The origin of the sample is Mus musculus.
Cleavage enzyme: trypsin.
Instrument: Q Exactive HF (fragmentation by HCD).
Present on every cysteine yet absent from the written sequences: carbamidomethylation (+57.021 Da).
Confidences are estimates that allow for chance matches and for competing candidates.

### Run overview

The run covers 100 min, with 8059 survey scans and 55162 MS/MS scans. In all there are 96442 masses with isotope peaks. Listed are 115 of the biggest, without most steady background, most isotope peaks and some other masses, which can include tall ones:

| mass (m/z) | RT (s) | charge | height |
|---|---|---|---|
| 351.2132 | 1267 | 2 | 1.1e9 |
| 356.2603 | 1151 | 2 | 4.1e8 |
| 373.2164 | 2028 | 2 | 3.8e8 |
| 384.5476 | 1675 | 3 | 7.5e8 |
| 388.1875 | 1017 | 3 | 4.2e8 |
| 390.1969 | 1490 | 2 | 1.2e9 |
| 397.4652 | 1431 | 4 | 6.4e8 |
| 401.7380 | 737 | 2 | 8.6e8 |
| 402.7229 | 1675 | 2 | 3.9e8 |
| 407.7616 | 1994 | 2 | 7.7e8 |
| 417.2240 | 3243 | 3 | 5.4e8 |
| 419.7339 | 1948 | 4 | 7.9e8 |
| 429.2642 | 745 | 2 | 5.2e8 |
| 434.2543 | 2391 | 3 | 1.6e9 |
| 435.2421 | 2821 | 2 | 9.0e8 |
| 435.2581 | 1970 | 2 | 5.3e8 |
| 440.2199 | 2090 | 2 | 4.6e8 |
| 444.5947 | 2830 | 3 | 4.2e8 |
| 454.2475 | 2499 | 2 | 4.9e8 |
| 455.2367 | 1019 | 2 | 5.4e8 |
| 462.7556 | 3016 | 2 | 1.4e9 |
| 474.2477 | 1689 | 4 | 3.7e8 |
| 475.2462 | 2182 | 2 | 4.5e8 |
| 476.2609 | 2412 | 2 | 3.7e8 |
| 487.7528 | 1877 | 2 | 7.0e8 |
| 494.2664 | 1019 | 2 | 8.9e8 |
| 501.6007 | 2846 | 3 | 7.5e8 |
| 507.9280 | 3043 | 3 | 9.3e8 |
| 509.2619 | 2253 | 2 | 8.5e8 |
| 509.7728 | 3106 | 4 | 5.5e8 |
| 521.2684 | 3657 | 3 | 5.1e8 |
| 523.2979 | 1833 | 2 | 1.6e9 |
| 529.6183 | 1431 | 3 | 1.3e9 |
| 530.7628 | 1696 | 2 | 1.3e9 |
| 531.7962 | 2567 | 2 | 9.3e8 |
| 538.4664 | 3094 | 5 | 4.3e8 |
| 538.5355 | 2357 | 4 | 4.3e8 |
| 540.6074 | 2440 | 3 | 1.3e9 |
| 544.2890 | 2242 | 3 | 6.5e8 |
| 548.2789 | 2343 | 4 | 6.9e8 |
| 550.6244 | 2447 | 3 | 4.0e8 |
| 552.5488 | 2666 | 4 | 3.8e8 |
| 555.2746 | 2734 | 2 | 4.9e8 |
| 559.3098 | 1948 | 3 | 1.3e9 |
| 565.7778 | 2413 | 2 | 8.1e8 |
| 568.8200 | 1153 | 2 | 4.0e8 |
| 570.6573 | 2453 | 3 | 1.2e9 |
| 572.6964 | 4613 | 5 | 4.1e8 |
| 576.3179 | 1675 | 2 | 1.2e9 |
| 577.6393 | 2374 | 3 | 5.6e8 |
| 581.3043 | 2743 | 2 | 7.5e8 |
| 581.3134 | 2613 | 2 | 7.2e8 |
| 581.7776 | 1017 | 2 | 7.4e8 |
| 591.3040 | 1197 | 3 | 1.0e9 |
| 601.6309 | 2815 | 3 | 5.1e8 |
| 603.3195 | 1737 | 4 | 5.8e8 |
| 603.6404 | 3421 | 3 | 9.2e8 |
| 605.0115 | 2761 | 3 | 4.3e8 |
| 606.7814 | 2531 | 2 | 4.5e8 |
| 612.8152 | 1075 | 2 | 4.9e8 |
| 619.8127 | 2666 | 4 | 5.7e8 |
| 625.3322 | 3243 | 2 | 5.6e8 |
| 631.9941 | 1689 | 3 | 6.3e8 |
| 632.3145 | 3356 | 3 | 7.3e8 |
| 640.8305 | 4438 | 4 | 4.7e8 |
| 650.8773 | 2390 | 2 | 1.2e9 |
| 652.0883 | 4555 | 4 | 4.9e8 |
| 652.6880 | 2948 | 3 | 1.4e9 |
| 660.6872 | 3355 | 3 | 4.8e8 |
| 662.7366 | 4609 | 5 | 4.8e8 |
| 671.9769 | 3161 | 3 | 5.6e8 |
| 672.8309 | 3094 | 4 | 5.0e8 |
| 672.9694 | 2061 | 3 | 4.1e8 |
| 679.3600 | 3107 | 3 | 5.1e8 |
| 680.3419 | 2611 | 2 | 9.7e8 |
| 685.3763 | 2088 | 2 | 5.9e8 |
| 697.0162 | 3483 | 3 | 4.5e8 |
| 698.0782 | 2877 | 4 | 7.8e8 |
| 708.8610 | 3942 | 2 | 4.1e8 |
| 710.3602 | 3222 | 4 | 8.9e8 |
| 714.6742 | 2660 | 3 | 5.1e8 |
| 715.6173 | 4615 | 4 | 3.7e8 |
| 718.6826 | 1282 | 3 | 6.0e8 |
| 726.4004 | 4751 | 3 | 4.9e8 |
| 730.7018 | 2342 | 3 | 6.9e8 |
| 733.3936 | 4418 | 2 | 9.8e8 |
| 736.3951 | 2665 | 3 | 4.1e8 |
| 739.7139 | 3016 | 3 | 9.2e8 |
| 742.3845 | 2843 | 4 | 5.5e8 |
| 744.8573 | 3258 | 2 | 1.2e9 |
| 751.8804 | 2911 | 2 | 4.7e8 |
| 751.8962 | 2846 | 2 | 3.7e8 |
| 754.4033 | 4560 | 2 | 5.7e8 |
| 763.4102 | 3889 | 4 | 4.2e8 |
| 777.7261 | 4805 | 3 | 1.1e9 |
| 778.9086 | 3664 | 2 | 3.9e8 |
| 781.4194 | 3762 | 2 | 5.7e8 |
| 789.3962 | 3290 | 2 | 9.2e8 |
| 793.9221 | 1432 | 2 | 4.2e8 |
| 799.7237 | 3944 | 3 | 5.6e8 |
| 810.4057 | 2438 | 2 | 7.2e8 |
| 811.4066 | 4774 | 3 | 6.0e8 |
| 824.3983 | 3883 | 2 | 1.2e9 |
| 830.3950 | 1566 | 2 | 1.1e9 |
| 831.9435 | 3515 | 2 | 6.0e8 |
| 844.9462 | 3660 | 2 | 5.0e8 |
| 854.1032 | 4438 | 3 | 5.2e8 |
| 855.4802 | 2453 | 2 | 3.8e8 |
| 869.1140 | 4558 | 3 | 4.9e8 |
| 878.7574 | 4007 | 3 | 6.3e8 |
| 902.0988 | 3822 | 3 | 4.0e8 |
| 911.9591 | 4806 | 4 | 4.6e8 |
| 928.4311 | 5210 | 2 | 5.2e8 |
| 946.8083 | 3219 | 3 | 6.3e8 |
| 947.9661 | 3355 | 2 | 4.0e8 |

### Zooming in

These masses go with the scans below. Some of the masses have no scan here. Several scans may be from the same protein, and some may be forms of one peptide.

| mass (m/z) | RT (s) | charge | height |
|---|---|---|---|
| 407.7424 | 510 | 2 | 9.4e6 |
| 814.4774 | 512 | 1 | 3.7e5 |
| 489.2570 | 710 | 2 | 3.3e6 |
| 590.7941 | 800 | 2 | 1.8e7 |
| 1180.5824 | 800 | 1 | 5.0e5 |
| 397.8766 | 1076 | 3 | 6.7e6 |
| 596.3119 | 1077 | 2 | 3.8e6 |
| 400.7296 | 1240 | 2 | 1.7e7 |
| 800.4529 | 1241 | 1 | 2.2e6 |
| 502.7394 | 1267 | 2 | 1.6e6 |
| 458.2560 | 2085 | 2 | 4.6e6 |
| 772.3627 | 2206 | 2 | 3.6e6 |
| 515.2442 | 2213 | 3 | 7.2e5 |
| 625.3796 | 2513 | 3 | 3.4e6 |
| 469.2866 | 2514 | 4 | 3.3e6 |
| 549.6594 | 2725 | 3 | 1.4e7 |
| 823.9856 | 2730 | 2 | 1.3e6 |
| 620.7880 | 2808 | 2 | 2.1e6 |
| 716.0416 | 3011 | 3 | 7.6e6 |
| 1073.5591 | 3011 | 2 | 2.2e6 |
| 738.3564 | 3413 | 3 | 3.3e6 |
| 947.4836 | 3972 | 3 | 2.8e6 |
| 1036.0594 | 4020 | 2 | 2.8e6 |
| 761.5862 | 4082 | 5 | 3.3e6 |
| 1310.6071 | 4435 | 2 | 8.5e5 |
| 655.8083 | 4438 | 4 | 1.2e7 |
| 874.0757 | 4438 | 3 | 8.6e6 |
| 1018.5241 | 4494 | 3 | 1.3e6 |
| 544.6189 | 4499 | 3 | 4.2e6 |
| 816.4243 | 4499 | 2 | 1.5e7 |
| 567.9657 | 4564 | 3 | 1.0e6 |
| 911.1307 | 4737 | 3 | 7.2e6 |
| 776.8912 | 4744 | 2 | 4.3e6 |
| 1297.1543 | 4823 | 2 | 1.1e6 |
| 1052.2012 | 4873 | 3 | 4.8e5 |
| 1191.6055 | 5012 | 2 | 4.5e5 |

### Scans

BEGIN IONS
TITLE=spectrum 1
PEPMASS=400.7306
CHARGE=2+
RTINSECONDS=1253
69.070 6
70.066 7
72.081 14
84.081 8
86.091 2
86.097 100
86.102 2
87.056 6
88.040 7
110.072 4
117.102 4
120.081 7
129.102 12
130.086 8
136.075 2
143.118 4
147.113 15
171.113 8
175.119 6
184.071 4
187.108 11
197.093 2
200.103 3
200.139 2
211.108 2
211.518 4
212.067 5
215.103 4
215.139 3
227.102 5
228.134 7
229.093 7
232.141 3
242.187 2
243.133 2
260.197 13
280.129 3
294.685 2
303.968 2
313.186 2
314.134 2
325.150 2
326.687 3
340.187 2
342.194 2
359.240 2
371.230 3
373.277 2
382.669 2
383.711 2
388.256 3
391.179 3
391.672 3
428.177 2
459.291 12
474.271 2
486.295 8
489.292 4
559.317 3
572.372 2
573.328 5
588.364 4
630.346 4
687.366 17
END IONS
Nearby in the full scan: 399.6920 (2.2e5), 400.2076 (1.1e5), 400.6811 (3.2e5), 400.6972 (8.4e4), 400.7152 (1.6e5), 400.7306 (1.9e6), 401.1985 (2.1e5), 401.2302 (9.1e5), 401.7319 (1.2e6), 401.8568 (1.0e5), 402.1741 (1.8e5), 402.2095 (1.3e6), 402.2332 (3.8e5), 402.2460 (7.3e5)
Sequence: IGGSPEIK
Estimated confidence: 99%
Ions assigned: 86.097 imm. L/I; 687.366 y7; 147.113 y1; 260.197 y2; 129.102 y1-H2O; 84.081 imm. K-NH3; 130.086 y1-NH3; 171.113 b2; 486.295 y4; 228.134 b3; 70.066 imm. P; 573.328 y5; 227.102 int. PE; 630.346 y6; 143.118 a2; 371.230 y3-H2O; 215.139 int. EI-CO; 340.187 int. PEI; 243.133 int. EI; 242.187 y2-H2O; 314.134 int. SPE; 200.139 a3

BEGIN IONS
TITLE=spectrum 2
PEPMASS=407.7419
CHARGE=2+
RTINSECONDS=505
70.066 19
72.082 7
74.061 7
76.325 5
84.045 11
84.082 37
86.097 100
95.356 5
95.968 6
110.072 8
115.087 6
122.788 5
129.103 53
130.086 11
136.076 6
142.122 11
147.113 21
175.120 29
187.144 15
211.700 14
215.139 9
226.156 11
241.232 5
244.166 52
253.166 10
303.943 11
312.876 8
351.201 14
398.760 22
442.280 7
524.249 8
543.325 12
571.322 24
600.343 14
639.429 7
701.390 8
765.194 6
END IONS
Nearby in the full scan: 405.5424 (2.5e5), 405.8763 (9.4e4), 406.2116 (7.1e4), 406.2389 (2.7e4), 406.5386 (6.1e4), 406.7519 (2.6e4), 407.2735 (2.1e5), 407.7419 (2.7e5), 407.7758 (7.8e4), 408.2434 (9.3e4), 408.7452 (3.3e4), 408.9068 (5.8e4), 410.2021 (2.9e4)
Sequence: LTAREPK
Estimated confidence: 99%
Ions assigned: 86.097 imm. L/I; 129.103 y1-H2O; 244.166 y2; 84.082 imm. K-NH3; 571.322 b5; 147.113 y1; 70.066 imm. P; 187.144 a2; 351.201 y6^2+; 600.343 y5; 543.325 a5; 84.045 imm. E-H2O; 130.086 y1-NH3; 226.156 y2-H2O; 215.139 b2; 701.390 y6; 74.061 imm. T; 442.280 b4

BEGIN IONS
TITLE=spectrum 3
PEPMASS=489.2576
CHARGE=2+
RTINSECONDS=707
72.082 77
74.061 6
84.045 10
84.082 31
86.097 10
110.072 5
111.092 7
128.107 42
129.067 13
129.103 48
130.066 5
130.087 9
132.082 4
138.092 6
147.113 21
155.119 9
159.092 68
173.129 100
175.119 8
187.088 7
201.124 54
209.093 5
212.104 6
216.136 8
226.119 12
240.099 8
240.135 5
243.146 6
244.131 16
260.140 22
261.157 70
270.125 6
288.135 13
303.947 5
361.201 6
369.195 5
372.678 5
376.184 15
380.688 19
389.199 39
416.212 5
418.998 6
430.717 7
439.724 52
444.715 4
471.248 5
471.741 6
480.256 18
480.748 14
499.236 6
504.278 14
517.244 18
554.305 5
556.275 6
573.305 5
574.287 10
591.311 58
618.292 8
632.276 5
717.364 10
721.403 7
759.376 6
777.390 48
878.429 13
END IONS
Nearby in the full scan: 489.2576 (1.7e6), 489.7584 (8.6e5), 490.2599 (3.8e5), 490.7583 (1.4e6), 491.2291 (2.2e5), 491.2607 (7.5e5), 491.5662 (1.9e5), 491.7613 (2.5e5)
Sequence: VTWSKDNK
Estimated confidence: 99%
Ions assigned: 173.129 a2; 72.082 imm. V; 261.157 y2; 159.092 imm. W; 591.311 y5; 201.124 b2; 439.724 y7^2+; 777.390 y6; 129.103 y1-H2O; 389.199 y6^2+; 84.082 imm. K-NH3; 260.140 int. TW-CO; 147.113 y1; 380.688 y6-NH3^2+; 517.244 int. WSKD; 480.256 parent-H2O^2+; 244.131 y2-NH3; 376.184 y3; 480.748 parent-NH3^2+; 504.278 y4; 288.135 int. TW; 574.287 y5-NH3; 717.364 b6; 130.087 y1-NH3; 216.136 int. SK; 430.717 y7-H2O^2+; 270.125 int. TW-H2O; 74.061 imm. T; 759.376 y6-H2O; 243.146 y2-H2O; 573.305 y5-H2O; 369.195 b3-H2O

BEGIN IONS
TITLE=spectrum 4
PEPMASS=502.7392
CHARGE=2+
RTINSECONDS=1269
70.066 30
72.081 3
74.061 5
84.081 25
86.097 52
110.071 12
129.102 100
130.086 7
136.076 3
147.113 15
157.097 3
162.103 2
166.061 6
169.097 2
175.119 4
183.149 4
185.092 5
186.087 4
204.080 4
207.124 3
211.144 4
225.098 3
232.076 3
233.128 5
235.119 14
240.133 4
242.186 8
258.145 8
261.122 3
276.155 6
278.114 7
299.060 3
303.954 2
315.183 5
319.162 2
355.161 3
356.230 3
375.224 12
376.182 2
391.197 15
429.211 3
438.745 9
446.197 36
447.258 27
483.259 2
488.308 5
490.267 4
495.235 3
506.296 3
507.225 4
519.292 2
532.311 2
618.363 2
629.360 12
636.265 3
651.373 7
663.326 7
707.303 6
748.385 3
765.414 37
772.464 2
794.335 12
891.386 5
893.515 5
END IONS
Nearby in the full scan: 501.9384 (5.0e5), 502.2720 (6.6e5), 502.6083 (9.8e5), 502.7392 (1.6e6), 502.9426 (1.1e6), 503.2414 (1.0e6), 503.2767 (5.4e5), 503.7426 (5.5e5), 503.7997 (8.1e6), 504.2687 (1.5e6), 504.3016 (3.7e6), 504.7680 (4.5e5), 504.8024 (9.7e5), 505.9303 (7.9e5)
Sequence: IPSAEMNDK
Estimated confidence: 99%
Ions assigned: 129.102 y1-H2O; 86.097 imm. L/I; 446.197 y8^2+; 70.066 imm. P; 84.081 imm. K-NH3; 147.113 y1; 794.335 y7; 130.086 y1-NH3; 707.303 y6; 891.386 y8; 183.149 a2; 507.225 y4; 211.144 b2; 636.265 y5; 376.182 y3
Another precursor seems to contribute: PHPYPALTPEQKK (3+), giving 235.119 b2; 495.235 b4; 532.311 y4; 629.360 y5; 663.326 b6

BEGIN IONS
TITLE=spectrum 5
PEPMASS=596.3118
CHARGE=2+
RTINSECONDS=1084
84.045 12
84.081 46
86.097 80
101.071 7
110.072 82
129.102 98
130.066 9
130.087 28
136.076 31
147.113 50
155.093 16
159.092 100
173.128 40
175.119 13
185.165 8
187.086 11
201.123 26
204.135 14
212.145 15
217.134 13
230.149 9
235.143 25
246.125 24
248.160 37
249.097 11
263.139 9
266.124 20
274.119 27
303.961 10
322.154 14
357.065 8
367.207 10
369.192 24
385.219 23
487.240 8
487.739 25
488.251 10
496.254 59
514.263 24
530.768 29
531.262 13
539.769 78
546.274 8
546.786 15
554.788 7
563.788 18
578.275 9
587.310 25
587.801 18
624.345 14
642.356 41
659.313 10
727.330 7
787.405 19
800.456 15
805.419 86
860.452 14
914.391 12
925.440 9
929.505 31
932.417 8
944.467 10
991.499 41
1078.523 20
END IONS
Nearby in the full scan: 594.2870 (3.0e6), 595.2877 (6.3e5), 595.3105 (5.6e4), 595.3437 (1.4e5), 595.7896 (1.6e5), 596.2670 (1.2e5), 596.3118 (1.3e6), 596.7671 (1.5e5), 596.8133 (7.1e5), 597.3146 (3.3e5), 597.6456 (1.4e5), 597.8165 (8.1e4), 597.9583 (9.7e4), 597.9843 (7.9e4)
Sequence: ISWYKEHTK
Estimated confidence: 99%
Ions assigned: 159.092 imm. W; 129.102 y1-H2O; 805.419 y6; 110.072 imm. H; 86.097 imm. L/I; 539.769 y8^2+; 496.254 y7^2+; 147.113 y1; 84.081 imm. K-NH3; 991.499 y7; 642.356 y5; 173.128 a2; 248.160 y2; 136.076 imm. Y; 530.768 y8-H2O^2+; 130.087 y1-NH3; 274.119 int. SW; 201.123 b2; 487.739 y7-NH3^2+; 587.310 parent-H2O^2+; 369.192 b3-H2O; 246.125 int. SW-CO; 514.263 y4; 385.219 y3; 1078.523 y8; 787.405 y6-H2O; 587.801 parent-NH3^2+; 624.345 y5-H2O; 84.045 imm. E-H2O; 944.467 b7; 367.207 y3-H2O; 230.149 y2-H2O

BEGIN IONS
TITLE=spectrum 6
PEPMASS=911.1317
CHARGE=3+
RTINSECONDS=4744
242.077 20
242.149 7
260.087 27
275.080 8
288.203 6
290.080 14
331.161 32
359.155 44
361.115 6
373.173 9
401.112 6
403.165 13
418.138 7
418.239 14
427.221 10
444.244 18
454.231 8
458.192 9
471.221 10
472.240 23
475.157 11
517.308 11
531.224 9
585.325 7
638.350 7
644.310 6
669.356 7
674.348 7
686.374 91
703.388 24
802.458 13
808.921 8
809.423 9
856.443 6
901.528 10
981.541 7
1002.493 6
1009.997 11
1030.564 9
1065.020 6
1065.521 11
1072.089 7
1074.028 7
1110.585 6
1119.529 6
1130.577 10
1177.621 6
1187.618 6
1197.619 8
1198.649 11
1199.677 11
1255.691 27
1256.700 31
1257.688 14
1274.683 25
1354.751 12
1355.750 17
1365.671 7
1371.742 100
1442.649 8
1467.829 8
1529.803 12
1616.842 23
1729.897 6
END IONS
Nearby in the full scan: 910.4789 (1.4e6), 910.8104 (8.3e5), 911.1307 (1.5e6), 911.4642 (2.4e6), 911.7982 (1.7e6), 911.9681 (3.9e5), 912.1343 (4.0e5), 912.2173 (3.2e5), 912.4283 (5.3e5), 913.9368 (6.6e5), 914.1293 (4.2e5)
Sequence: GSDVILQCEISGTPPFEVVWVKDR
Estimated confidence: 99%
Ions assigned: 1371.742 y11; 686.374 y11^2+; 359.155 b4; 331.161 a4; 260.087 b3; 1274.683 y10; 703.388 y5; 472.240 b5; 1616.842 y14; 242.077 b3-H2O; 444.244 a5; 290.080 int. CE; 418.239 y3; 802.458 y6; 403.165 int. CEI; 1529.803 y13; 1009.997 y17^2+; 1065.521 y18-NH3^2+; 517.308 y4; 901.528 y7; 1130.577 y19^2+; 471.221 int. PPFE; 809.423 y14^2+ isotope; 1030.564 y8; 531.224 int. LQCE; 454.231 b5-H2O; 808.921 y14^2+; 585.325 b6; 669.356 int. PPFEVV; 1074.028 y18^2+; 242.149 int. LQ; 418.138 int. QCE; 1729.897 y15; 1065.020 y18-H2O^2+; 1177.621 y9

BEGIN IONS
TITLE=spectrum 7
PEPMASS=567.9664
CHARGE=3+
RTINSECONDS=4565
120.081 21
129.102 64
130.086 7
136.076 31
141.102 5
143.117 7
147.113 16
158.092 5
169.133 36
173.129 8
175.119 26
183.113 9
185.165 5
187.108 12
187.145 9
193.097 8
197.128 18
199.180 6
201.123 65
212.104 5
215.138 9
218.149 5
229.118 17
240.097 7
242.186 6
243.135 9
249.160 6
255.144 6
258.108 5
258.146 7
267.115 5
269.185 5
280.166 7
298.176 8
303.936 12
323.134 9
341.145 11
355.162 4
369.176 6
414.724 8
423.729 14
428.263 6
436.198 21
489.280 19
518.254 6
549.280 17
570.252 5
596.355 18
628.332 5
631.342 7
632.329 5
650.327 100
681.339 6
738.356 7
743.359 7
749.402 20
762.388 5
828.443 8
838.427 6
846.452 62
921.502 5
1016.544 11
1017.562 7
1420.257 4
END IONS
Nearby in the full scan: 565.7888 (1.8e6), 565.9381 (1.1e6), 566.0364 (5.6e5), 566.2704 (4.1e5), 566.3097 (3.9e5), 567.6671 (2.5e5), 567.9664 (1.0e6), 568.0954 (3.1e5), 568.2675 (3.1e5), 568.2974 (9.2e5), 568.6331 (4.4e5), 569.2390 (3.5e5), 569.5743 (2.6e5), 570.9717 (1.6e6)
Sequence: DIEQTVGLPVTLTCR
Estimated confidence: 99%
Ions assigned: 650.327 y5; 201.123 a2; 846.452 y7; 169.133 int. PV-CO; 175.119 y1; 436.198 y3; 749.402 y6; 197.128 int. PV; 549.280 y4; 229.118 b2; 423.729 y7^2+; 215.138 int. TL; 243.135 int. IE; 187.145 int. TL-CO; 414.724 y7-H2O^2+; 298.176 int. PVT; 828.443 y7-H2O; 743.359 b7; 240.097 int. EQ-H2O; 258.146 int. TVG; 280.166 int. PVT-H2O; 838.427 b8-H2O; 158.092 y1-NH3; 258.108 int. EQ

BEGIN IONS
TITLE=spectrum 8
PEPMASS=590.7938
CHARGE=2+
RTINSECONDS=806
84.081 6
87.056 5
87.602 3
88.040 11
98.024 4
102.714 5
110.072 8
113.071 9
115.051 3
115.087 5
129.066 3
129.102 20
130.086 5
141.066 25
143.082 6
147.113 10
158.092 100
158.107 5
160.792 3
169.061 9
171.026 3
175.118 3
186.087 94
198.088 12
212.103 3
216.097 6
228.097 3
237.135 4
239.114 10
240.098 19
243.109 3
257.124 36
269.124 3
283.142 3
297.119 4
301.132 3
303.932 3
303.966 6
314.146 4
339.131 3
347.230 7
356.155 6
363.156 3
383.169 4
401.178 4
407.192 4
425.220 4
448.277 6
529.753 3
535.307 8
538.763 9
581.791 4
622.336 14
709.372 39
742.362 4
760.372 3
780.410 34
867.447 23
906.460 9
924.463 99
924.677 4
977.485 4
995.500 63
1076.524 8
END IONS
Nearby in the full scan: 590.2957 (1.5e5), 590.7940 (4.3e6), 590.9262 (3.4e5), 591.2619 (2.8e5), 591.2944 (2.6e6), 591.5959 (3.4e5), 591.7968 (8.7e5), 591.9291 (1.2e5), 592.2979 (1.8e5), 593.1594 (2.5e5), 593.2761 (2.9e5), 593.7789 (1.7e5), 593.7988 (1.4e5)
Sequence: NAAGSASSSTSLK
Estimated confidence: 99%
Ions assigned: 158.092 a2; 924.463 y10; 186.087 b2; 995.500 y11; 709.372 y7; 257.124 b3; 780.410 y8; 867.447 y9; 129.102 y1-H2O; 240.098 b3-NH3; 622.336 y6; 198.088 int. AGS-H2O; 239.114 b3-H2O; 147.113 y1; 169.061 b2-NH3; 906.460 y10-H2O; 535.307 y5; 347.230 y3; 143.082 int. AA; 448.277 y4; 216.097 int. AGS; 84.081 imm. K-NH3; 130.086 y1-NH3; 87.056 a1; 115.087 int. AA-CO; 425.220 y9-H2O^2+; 314.146 b4; 401.178 b5; 297.119 b4-NH3; 977.485 y11-H2O; 581.791 parent-H2O^2+; 383.169 b5-H2O; 129.066 int. AG

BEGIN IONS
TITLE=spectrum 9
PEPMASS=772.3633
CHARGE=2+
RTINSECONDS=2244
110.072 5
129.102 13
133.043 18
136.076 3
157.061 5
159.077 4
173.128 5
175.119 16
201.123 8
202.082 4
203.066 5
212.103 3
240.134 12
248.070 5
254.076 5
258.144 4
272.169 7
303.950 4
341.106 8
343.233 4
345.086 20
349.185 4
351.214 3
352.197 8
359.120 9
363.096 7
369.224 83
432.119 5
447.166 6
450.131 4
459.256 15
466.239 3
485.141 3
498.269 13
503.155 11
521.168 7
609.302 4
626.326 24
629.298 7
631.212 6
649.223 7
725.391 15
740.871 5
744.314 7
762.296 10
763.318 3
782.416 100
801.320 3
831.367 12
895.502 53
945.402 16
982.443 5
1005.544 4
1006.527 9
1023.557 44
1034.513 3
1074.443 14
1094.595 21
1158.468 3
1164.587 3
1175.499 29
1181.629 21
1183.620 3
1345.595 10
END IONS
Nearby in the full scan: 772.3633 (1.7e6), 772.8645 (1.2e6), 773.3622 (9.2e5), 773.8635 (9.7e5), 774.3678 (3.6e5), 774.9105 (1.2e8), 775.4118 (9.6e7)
Sequence: DSCSAQLGVQEPPR
Estimated confidence: 99%
Ions assigned: 782.416 y7; 369.224 y3; 895.502 y8; 1023.557 y9; 1175.499 b11; 626.326 y5; 1181.629 y11; 1094.595 y10; 345.086 b3-H2O; 133.043 imm. C(cam); 175.119 y1; 725.391 y6; 498.269 y4; 503.155 b5-H2O; 1006.527 y9-NH3; 352.197 y3-NH3; 272.169 y2; 521.168 b5; 649.223 b6; 363.096 b3; 631.212 b6-H2O; 447.166 int. CSAQ; 432.119 b4-H2O; 203.066 b2; 248.070 int. SC; 159.077 int. SA; 450.131 b4; 1005.544 y9-H2O; 609.302 y5-NH3; 351.214 y3-H2O; 801.320 b8-H2O; 1158.468 b11-NH3

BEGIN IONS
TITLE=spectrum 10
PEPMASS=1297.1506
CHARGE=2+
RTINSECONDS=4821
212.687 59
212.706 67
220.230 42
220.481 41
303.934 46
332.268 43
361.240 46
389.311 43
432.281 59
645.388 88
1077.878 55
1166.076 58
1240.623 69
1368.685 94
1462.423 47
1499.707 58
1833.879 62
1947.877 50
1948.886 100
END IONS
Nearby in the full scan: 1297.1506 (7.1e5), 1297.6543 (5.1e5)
Sequence: DGVLLRDDENLQMSFVDNVATLK with an M+1 precursor
Estimated confidence: 90%
Ions assigned: 1948.886 b17 isotope; 1368.685 b12; 645.388 y6; 1240.623 b11; 432.281 y4; 1499.707 b13; 1947.877 b17; 361.240 y3

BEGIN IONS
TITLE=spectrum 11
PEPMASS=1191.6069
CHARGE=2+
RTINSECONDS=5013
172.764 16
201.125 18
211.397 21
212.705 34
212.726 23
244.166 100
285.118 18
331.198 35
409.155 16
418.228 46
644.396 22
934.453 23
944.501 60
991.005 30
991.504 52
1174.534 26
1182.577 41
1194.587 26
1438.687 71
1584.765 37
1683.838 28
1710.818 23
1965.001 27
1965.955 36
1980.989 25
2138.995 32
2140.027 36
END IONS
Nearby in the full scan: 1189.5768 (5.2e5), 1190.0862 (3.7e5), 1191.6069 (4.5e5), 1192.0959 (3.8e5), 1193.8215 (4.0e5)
Sequence: VSGSAPISVGWFLDGNEIISSPK plus a sodium ion in place of a proton (+21.982 Da), site not determined
Estimated confidence: 40%
Ions assigned: 244.166 y2; 1438.687 b14; 944.501 y9; 991.504 y18^2+ isotope; 418.228 y4; 1182.577 parent-H2O^2+; 1584.765 y14; 331.198 y3; 2138.995 b21; 991.005 y18^2+; 1683.838 y15; 1965.001 b19; 1194.587 y11; 1980.989 y18; 644.396 y6; 201.125 int. IS

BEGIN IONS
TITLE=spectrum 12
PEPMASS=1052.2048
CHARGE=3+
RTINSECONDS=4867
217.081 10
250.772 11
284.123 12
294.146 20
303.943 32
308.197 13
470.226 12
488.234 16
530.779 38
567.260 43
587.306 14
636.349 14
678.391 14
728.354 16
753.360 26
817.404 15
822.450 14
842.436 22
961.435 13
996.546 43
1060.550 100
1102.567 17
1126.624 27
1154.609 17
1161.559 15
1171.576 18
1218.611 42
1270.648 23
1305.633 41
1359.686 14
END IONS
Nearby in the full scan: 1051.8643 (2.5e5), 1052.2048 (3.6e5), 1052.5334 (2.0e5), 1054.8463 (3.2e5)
Sequence: LADTSVETGSPIVLEATYSGTPPISVSWM[Oxidation]K with an M+2 precursor
Estimated confidence: 90%
Ions assigned: 1060.550 y9; 996.546 y9-CH4SO; 567.260 y4; 1218.611 y11; 1305.633 y12; 530.779 y9^2+; 753.360 y6; 1270.648 b13; 294.146 y2; 1171.576 b12; 488.234 b5; 817.404 b8; 587.306 b6; 308.197 int. PPI; 961.435 b10; 470.226 b5-H2O; 217.081 int. DT

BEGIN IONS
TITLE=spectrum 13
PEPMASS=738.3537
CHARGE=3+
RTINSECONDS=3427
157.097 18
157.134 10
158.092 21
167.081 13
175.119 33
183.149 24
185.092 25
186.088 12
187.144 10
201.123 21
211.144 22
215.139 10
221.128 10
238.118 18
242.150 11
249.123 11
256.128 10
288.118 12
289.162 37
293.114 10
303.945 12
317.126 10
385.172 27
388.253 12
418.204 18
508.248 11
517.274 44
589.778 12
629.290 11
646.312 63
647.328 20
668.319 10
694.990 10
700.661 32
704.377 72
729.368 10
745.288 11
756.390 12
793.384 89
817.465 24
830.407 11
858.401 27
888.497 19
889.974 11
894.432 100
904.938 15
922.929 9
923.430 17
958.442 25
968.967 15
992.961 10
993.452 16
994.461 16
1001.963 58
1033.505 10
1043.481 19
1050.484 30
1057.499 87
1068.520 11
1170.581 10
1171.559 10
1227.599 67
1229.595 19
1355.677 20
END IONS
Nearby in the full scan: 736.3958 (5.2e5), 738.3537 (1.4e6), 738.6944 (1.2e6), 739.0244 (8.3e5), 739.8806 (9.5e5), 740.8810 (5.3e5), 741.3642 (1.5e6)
Relative to scan 4, the neutral mass is about 1208.58 Da heavier. Recurring here: scan 4's b2. Moved by the same mass, divided by the ion's charge: that scan's y1 to 1355.677 (y11 here), y8^2+ to 1050.484 (y18^2+ here).
Sequence: IPSAEMNDKGLYTFEVENR
Estimated confidence: 99%
Ions assigned: 894.432 y7; 793.384 y6; 1057.499 y8; 1227.599 y10; 646.312 y5; 1001.963 y17^2+; 517.274 y4; 289.162 y2; 175.119 y1; 700.661 y18^3+; 1050.484 y18^2+; 858.401 y14^2+; 385.172 int. PSAE; 185.092 int. PS; 958.442 y16^2+; 183.149 a2; 211.144 b2; 158.092 y1-NH3; 1355.677 y11; 1043.481 b10; 157.097 int. PS-CO; 418.204 y3; 238.118 int. PSA-H2O; 923.430 y15^2+ isotope; 993.452 y17-NH3^2+; 167.081 int. PS-H2O; 288.118 int. SAE; 249.123 int. TF; 629.290 b6; 1170.581 y9; 992.961 y17-H2O^2+; 221.128 int. TF-CO; 256.128 int. PSA; 922.929 y15^2+

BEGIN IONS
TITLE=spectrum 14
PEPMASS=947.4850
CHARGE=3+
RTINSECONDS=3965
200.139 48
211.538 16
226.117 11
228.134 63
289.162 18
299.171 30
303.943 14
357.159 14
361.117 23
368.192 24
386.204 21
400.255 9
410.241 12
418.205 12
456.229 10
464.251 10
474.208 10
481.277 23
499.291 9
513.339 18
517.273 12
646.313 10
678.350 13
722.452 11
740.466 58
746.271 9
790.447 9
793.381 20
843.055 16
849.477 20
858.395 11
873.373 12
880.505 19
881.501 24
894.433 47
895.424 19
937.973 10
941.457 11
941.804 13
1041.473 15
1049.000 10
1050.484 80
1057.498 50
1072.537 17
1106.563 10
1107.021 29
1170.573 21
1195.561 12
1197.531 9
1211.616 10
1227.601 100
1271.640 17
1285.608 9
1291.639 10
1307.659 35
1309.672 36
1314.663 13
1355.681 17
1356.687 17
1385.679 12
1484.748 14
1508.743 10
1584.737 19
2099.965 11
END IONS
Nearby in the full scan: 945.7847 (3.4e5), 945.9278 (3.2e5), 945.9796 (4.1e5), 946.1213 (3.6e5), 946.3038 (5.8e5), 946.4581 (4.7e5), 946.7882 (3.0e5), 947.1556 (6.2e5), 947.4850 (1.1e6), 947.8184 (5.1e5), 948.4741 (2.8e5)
Sequence: NLASLKIPSAEMNDKGLYTFEVENR with an M+1 precursor
Estimated confidence: 99%
Ions assigned: 1227.601 y10; 1050.484 y18^2+; 228.134 b2; 740.466 b7; 1057.498 y8; 200.139 a2; 894.433 y7; 299.171 b3; 1107.021 y19^2+; 368.192 b4-H2O; 481.277 b5-H2O; 361.117 int. MND; 386.204 b4; 1170.573 y9; 793.381 y6; 1584.737 y13; 289.162 y2; 1356.687 y11 isotope; 1355.681 y11; 1041.473 y18-H2O^2+; 1484.748 b14; 678.350 y11^2+; 418.205 y3; 517.273 y4; 2099.965 y18; 941.457 parent-NH3^3+; 722.452 b7-H2O; 858.395 y14^2+; 646.313 y5; 1211.616 b22^2+; 400.255 int. ASLK; 499.291 b5

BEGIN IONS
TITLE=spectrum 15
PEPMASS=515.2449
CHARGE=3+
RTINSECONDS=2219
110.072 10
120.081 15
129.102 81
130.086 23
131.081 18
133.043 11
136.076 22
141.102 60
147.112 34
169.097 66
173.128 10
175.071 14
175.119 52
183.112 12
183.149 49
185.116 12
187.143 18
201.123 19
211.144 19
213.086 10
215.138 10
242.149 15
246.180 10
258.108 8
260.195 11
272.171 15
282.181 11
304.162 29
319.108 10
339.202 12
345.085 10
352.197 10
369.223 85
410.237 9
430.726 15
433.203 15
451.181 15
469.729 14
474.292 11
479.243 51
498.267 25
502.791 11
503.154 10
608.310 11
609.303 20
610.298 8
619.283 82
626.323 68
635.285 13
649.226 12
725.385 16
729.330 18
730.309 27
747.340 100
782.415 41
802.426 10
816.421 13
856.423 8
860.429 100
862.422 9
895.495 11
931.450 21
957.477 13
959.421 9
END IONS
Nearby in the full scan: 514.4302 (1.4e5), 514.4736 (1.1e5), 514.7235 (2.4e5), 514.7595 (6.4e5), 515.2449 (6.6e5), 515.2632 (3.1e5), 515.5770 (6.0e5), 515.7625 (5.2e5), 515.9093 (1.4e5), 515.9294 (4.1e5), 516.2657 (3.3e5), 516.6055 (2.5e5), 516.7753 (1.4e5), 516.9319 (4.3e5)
Same neutral mass as scan 9, at another charge and at about the same time. The peaks in common include that scan's y1, y2, y3, y4, y5, y6, y7 and y8.
Sequence: DSCSAQLGVQEPPR
Estimated confidence: 99%
Ions assigned: 369.223 y3; 626.323 y5; 175.119 y1; 782.415 y7; 498.267 y4; 609.303 y5-NH3; 725.385 y6; 272.171 y2; 175.071 a2; 185.116 y3^2+; 649.226 b6; 133.043 imm. C(cam); 608.310 y5-H2O; 895.495 y8; 352.197 y3-NH3; 345.085 b3-H2O; 503.154 b5-H2O; 319.108 int. CSA
Another precursor seems to contribute: APIQWEER (2+), giving 169.097 b2; 282.181 b3; 304.162 y2; 410.237 b4; 433.203 y3; 619.283 y4; 747.340 y5; 860.429 y6; 957.477 y7

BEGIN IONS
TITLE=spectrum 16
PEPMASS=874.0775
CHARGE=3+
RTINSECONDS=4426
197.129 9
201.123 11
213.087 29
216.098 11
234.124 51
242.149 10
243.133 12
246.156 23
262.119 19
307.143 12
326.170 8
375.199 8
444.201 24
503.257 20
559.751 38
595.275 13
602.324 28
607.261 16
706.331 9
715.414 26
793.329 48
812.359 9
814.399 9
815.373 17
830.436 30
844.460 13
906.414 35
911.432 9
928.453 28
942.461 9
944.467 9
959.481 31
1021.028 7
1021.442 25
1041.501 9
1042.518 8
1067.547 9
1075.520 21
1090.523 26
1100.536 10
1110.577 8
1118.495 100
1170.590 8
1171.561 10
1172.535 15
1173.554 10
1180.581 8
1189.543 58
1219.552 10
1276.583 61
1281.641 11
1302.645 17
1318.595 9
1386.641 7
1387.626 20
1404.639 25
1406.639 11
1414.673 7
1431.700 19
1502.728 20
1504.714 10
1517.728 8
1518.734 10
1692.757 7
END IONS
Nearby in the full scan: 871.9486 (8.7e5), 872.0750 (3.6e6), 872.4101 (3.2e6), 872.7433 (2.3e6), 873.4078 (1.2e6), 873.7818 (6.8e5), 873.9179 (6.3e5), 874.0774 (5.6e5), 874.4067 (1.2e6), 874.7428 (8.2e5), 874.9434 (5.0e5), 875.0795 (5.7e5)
Sequence: NFDTSLHIFNLEAPDIGEYHCK
Estimated confidence: 99%
Ions assigned: 1118.495 y9; 234.124 a2; 793.329 y6; 559.751 y9^2+; 906.414 y7; 213.087 int. PD; 928.453 b8; 1021.442 y8; 444.201 y3; 1075.520 b9; 1502.728 b13; 262.119 b2; 1431.700 b12; 815.373 b7; 1302.645 b11; 607.261 y4; 1172.535 b10-NH3; 243.133 int. LE; 307.143 y2; 201.123 int. SL; 1171.561 b10-H2O; 911.432 b8-NH3; 326.170 int. PDI; 1414.673 b12-NH3; 1692.757 y14

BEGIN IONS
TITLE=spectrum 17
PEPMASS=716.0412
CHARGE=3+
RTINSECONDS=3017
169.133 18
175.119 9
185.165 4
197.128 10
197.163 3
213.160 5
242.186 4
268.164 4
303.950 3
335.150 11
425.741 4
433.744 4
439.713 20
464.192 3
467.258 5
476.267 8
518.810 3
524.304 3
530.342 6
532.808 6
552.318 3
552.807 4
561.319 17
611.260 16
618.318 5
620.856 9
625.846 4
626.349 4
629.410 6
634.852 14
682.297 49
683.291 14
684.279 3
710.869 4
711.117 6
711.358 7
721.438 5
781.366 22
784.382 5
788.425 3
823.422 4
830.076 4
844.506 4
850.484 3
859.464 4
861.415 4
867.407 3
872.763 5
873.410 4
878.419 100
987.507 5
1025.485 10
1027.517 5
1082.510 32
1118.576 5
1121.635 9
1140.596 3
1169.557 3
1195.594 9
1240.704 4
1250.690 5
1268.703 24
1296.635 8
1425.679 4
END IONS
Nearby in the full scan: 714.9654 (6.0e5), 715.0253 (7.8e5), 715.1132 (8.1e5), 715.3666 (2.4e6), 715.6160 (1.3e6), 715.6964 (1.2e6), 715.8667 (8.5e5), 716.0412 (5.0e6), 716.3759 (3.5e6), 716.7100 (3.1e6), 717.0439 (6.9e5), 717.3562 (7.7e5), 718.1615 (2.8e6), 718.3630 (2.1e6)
Sequence: KLKDVHETLGFPVAFECR
Estimated confidence: 99%
Ions assigned: 878.419 y7; 682.297 y5; 1082.510 y9; 1268.703 b11; 781.366 y6; 439.713 y7^2+; 169.133 int. PV-CO; 561.319 b10^2+; 611.260 y4; 634.852 b11^2+; 335.150 y2; 197.128 int. PV; 1025.485 y8; 175.119 y1; 1195.594 y10; 1121.635 b10; 476.267 b8^2+; 1296.635 y11; 532.808 b9^2+; 721.438 b6; 467.258 b8-H2O^2+; 1250.690 b11-H2O; 1425.679 y12; 1240.704 a11; 626.349 b11-H2O^2+ isotope; 268.164 int. PVA; 625.846 b11-H2O^2+; 242.186 b2; 425.741 b7^2+; 552.807 b10-NH3^2+; 552.318 b10-H2O^2+; 850.484 b7; 464.192 y3

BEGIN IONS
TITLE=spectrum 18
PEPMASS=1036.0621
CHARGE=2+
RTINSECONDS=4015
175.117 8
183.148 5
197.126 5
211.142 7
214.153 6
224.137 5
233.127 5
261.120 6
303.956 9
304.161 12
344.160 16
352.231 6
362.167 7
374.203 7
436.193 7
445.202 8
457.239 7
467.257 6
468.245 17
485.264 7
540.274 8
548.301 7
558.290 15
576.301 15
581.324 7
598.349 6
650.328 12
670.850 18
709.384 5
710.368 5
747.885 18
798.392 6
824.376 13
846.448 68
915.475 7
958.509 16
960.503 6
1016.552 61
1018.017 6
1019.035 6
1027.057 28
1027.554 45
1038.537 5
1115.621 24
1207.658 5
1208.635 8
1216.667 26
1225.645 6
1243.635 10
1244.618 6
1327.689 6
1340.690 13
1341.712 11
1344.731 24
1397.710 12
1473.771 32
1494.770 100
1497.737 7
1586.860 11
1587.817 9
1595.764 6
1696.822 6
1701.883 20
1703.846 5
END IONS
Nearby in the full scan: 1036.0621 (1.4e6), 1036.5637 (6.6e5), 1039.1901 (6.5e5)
Compared with scan 7, this peptide measures about 369.23 Da heavier. The peaks in common include that scan's y1, y3, y5 and y7. Moved by the same mass: that scan's b2 to 598.349 (b5 here).
Sequence: QLKDIEQTVGLPVTLTCR
Estimated confidence: 99%
Ions assigned: 846.448 y7; 1016.552 y9; 1027.554 parent-NH3^2+; 1473.771 y13; 1027.057 parent-H2O^2+; 1216.667 y11; 1115.621 y10; 1344.731 y12; 1701.883 y15; 468.245 b4-NH3; 650.328 y5; 1586.860 y14; 175.117 y1; 1208.635 b11-NH3; 581.324 b5-NH3; 436.193 y3; 485.264 b4; 214.153 a2; 598.349 b5; 1327.689 y12-NH3; 352.231 b3-H2O; 467.257 b4-H2O; 1038.537 b9-NH3; 710.368 b6-NH3; 224.137 b2-H2O; 709.384 b6-H2O; 197.126 int. PV; 1207.658 b11-H2O
Another precursor seems to contribute: LPYTTPGPPSTPWVSNVTR (2+), giving 211.142 b2; 576.301 b5; 958.509 y8; 1243.635 y11; 1340.690 y12; 1397.710 y13; 1494.770 y14

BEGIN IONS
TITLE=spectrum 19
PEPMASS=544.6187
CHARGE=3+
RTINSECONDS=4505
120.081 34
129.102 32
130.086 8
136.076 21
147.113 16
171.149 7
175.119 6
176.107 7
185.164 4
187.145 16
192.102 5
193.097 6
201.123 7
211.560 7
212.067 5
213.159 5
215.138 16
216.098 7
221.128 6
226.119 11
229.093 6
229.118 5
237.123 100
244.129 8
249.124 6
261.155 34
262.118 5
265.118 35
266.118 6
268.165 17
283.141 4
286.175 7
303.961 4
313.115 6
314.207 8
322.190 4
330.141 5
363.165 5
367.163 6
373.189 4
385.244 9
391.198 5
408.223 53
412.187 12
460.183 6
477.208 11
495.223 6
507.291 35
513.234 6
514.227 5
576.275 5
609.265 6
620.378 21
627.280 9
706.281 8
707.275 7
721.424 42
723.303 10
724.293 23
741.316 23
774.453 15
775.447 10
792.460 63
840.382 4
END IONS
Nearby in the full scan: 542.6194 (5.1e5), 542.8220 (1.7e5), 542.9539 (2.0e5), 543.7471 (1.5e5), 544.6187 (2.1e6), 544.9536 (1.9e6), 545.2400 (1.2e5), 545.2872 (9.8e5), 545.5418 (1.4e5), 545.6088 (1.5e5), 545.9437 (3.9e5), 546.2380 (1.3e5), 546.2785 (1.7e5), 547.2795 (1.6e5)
Sequence: TYFTNNVATLVFNK
Estimated confidence: 99%
Ions assigned: 237.123 a2; 792.460 y7; 408.223 y3; 721.424 y6; 265.118 b2; 507.291 y4; 261.155 y2; 120.081 imm. F; 129.102 y1-H2O; 724.293 b6-NH3; 741.316 b6; 620.378 y5; 136.076 imm. Y; 268.165 int. ATL-H2O; 187.145 int. TL-CO; 215.138 int. TL; 147.113 y1; 774.453 y7-H2O; 412.187 b3; 477.208 int. FTNN; 723.303 b6-H2O; 627.280 b5; 385.244 int. VATL; 130.086 y1-NH3; 314.207 int. TLV; 244.129 y2-NH3; 286.175 int. ATL; 216.098 int. TN; 495.223 b4-H2O; 609.265 b5-H2O; 249.124 int. FT; 229.093 int. NN; 513.234 b4; 221.128 int. FT-CO; 262.118 int. FN; 330.141 int. TNN; 391.198 y3-NH3; 213.159 int. LV; 363.165 int. FTN; 840.382 b7; 185.164 int. LV-CO

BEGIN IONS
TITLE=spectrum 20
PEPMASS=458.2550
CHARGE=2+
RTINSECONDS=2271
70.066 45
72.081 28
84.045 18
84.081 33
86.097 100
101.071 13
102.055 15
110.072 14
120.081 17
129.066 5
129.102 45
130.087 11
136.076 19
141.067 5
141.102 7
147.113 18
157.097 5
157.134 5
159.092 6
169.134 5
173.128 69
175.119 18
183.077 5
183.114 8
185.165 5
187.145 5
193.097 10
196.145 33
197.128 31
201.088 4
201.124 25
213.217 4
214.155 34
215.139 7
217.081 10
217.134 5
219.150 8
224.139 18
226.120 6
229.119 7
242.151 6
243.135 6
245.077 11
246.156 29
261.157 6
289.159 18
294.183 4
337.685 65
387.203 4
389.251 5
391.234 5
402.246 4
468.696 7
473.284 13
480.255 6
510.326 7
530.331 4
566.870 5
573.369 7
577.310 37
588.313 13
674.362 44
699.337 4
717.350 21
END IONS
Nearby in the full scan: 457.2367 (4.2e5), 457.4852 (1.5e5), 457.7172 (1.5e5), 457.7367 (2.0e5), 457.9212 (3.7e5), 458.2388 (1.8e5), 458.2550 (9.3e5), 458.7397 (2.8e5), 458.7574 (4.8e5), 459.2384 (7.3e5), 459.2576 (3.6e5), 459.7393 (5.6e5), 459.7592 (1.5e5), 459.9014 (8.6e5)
Sequence: QLPPSFAR
Estimated confidence: 99%
Ions assigned: 86.097 imm. L/I; 337.685 y6^2+; 70.066 imm. P; 674.362 y6; 577.310 y5; 214.155 a2; 246.156 y2; 84.045 imm. Q-NH3; 224.139 b2-H2O; 175.119 y1; 289.159 y5^2+; 120.081 imm. F; 101.071 a1; 242.151 b2; 480.255 y4

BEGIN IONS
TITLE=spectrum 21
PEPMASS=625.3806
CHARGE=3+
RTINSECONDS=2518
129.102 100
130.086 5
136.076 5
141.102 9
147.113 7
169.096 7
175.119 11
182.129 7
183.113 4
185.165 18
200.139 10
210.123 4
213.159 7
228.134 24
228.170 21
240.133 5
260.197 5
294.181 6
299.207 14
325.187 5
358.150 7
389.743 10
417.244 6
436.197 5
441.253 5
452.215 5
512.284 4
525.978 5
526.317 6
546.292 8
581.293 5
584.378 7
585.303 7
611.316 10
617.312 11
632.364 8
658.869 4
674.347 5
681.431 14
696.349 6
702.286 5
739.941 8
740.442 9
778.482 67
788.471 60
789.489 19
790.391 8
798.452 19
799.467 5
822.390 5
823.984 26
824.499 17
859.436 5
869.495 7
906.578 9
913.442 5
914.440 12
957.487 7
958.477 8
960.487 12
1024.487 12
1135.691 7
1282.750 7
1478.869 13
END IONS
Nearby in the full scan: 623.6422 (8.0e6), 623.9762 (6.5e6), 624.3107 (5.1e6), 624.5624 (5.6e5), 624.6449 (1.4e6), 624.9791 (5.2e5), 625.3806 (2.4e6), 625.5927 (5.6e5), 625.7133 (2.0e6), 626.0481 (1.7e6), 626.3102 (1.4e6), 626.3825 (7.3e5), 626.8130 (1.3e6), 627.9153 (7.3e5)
Sequence: VKAPPVFTQKPPPVGALK
Estimated confidence: 99%
Ions assigned: 129.102 y1-H2O; 778.482 y8; 788.471 y15^2+; 823.984 y16^2+; 228.134 int. VGA; 228.170 b2; 299.207 b3; 681.431 y7; 1478.869 y14; 389.743 y8^2+; 906.578 y9; 141.102 b3-H2O^2+; 740.442 y14^2+ isotope; 739.941 y14^2+; 1135.691 y11; 584.378 y6; 147.113 y1; 1282.750 y12; 526.317 y15^3+ isotope; 294.181 int. PPV; 441.253 int. PPVF; 525.978 y15^3+; 260.197 y2; 325.187 int. PVGA; 799.467 b16-NH3^2+; 130.086 y1-NH3

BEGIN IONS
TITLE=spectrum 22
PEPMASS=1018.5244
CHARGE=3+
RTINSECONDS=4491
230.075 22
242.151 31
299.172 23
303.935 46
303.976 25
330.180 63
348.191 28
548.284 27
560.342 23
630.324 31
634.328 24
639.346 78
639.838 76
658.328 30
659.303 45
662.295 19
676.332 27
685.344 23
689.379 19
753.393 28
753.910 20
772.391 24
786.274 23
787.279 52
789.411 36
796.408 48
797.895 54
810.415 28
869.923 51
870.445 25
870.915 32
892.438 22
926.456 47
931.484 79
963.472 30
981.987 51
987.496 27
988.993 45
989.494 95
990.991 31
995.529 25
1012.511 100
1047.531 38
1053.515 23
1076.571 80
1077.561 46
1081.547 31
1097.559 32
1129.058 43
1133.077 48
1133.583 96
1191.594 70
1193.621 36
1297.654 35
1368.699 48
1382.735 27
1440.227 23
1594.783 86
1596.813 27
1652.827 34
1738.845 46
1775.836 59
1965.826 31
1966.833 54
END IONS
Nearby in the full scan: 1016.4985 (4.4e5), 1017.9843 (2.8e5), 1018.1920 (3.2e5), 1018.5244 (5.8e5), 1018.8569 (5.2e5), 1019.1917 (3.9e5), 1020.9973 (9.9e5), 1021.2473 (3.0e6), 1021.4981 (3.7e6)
Sequence: ISFVDNIATLQLGSPEASQSGKYVCQIK
Estimated confidence: 90%
Ions assigned: 1012.511 parent-H2O^3+; 1133.583 y21^2+ isotope; 1594.783 y14; 330.180 b3-H2O; 797.895 y14^2+; 981.987 y18-NH3^2+; 869.923 y16^2+; 1133.077 y21^2+; 1368.699 y12; 926.456 y17^2+; 1738.845 y16; 659.303 b6-NH3; 789.411 b7; 1297.654 y11; 1097.559 y20^2+; 630.324 y5-NH3; 348.191 b3; 810.415 y6; 548.284 y4; 676.332 b6; 995.529 y8; 772.391 b7-NH3; 299.172 int. NIA

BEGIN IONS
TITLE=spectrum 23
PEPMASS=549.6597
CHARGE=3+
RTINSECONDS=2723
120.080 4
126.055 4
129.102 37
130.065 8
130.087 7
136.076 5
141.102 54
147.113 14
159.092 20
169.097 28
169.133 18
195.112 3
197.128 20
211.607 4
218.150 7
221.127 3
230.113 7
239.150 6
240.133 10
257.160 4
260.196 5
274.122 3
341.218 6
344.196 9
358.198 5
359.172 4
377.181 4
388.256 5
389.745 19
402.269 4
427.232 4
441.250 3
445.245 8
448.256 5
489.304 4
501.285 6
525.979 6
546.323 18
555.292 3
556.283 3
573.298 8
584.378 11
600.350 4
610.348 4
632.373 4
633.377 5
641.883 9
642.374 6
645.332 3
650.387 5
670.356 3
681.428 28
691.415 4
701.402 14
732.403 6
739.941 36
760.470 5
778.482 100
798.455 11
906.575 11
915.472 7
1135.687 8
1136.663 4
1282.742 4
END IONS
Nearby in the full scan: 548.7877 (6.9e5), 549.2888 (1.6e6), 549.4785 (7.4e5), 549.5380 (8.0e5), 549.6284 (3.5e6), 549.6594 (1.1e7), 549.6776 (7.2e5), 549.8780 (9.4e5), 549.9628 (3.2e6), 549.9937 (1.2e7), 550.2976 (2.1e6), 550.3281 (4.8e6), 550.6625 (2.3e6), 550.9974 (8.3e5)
Relative to scan 21, this peptide measures about 227.16 Da lighter. The peaks in common include scan 21's y7, y8, y8^2+, y9, y11, y12, y14^2+ and y15^3+.
Sequence: APPVFTQKPPPVGALK
Estimated confidence: 99%
Ions assigned: 778.482 y8; 141.102 a2; 129.102 y1-H2O; 739.941 y14^2+; 681.428 y7; 169.097 b2; 197.128 int. PV; 389.745 y8^2+; 169.133 int. PV-CO; 701.402 int. PVFTQK; 147.113 y1; 906.575 y9; 584.378 y6; 641.883 y12^2+; 344.196 int. PVF; 1135.687 y11; 445.245 int. PVFT; 230.113 int. TQ; 130.087 y1-NH3; 341.218 y7^2+; 525.979 y15^3+; 448.256 int. PPPVG; 260.196 y2; 388.256 y4; 691.415 y13^2+; 377.181 int. FTQ; 120.080 imm. F; 257.160 int. QK; 1282.742 y12; 359.172 int. FTQ-H2O; 441.250 int. PPVF; 670.356 int. PPVFTQ; 195.112 int. PP

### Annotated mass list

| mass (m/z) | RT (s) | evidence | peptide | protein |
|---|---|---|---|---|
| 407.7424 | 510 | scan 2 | LTAREPK | Ttn |
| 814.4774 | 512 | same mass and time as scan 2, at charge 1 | LTAREPK | Ttn |
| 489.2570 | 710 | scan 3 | VTWSKDNK | Ttn |
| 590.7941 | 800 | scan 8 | NAAGSASSSTSLK | Ttn |
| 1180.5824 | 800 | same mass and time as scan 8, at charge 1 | NAAGSASSSTSLK | Ttn |
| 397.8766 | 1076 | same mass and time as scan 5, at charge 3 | ISWYKEHTK | Ttn |
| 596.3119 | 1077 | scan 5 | ISWYKEHTK | Ttn |
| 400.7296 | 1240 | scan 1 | IGGSPEIK | Ttn |
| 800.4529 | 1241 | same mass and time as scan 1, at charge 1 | IGGSPEIK | Ttn |
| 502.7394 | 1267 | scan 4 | IPSAEMNDK | Ttn |
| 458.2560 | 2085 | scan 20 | QLPPSFAR | Ttn |
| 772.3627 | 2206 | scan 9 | DSCSAQLGVQEPPR | Ttn |
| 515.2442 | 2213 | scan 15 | DSCSAQLGVQEPPR | Ttn |
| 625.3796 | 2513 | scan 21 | VKAPPVFTQKPPPVGALK | Ttn |
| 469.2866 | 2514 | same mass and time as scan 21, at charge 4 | VKAPPVFTQKPPPVGALK | Ttn |
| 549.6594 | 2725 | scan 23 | APPVFTQKPPPVGALK | Ttn |
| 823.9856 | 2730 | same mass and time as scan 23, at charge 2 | APPVFTQKPPPVGALK | Ttn |
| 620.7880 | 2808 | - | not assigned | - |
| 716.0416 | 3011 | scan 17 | KLKDVHETLGFPVAFECR | Ttn |
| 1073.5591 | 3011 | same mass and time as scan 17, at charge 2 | KLKDVHETLGFPVAFECR | Ttn |
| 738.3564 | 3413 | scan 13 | IPSAEMNDKGLYTFEVENR | Ttn |
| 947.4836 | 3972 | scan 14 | NLASLKIPSAEMNDKGLYTFEVENR with an M+1 precursor | Ttn |
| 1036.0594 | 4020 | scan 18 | QLKDIEQTVGLPVTLTCR | Ttn |
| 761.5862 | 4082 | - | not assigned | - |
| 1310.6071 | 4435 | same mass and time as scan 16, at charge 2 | NFDTSLHIFNLEAPDIGEYHCK | Ttn |
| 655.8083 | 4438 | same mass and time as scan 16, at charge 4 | NFDTSLHIFNLEAPDIGEYHCK | Ttn |
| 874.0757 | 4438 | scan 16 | NFDTSLHIFNLEAPDIGEYHCK | Ttn |
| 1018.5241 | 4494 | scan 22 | ISFVDNIATLQLGSPEASQSGKYVCQIK | Ttn |
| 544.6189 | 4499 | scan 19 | TYFTNNVATLVFNK | Ttn |
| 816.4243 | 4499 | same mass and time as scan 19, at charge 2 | TYFTNNVATLVFNK | Ttn |
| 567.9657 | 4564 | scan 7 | DIEQTVGLPVTLTCR | Ttn |
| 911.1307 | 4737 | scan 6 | GSDVILQCEISGTPPFEVVWVKDR | Ttn |
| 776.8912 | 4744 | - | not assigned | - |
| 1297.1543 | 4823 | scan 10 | DGVLLRDDENLQMSFVDNVATLK with an M+1 precursor | Ttn |
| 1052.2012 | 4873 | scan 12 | LADTSVETGSPIVLEATYSGTPPISVSWM[Oxidation]K with an M+2 precursor | Ttn |
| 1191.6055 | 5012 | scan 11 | VSGSAPISVGWFLDGNEIISSPK and a sodium ion in place of a proton (+21.982 Da), position not fixed by the fragments (only a guess) | Ttn, if the peptide is right |

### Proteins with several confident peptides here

- Scans 1, 2, 3, 4, 5, 6, 7, 8, 9, 10, 12, 13, 14, 15, 16, 17, 18, 19, 20, 21, 22 and 23: 21 peptides of Titin (Ttn, A2ASS6). These scans cover residues 7015-7028, 7060-7085, 7099-7121, 7150-7156, 7190-7197, 7342-7383, 7398-7419, 7488-7515, 7586-7610, 7821-7850, 7939-7947, 8009-8026, 8181-8194, 8217-8224 and 8270-8282 of its 35213 residues. Scan 11 may belong here too.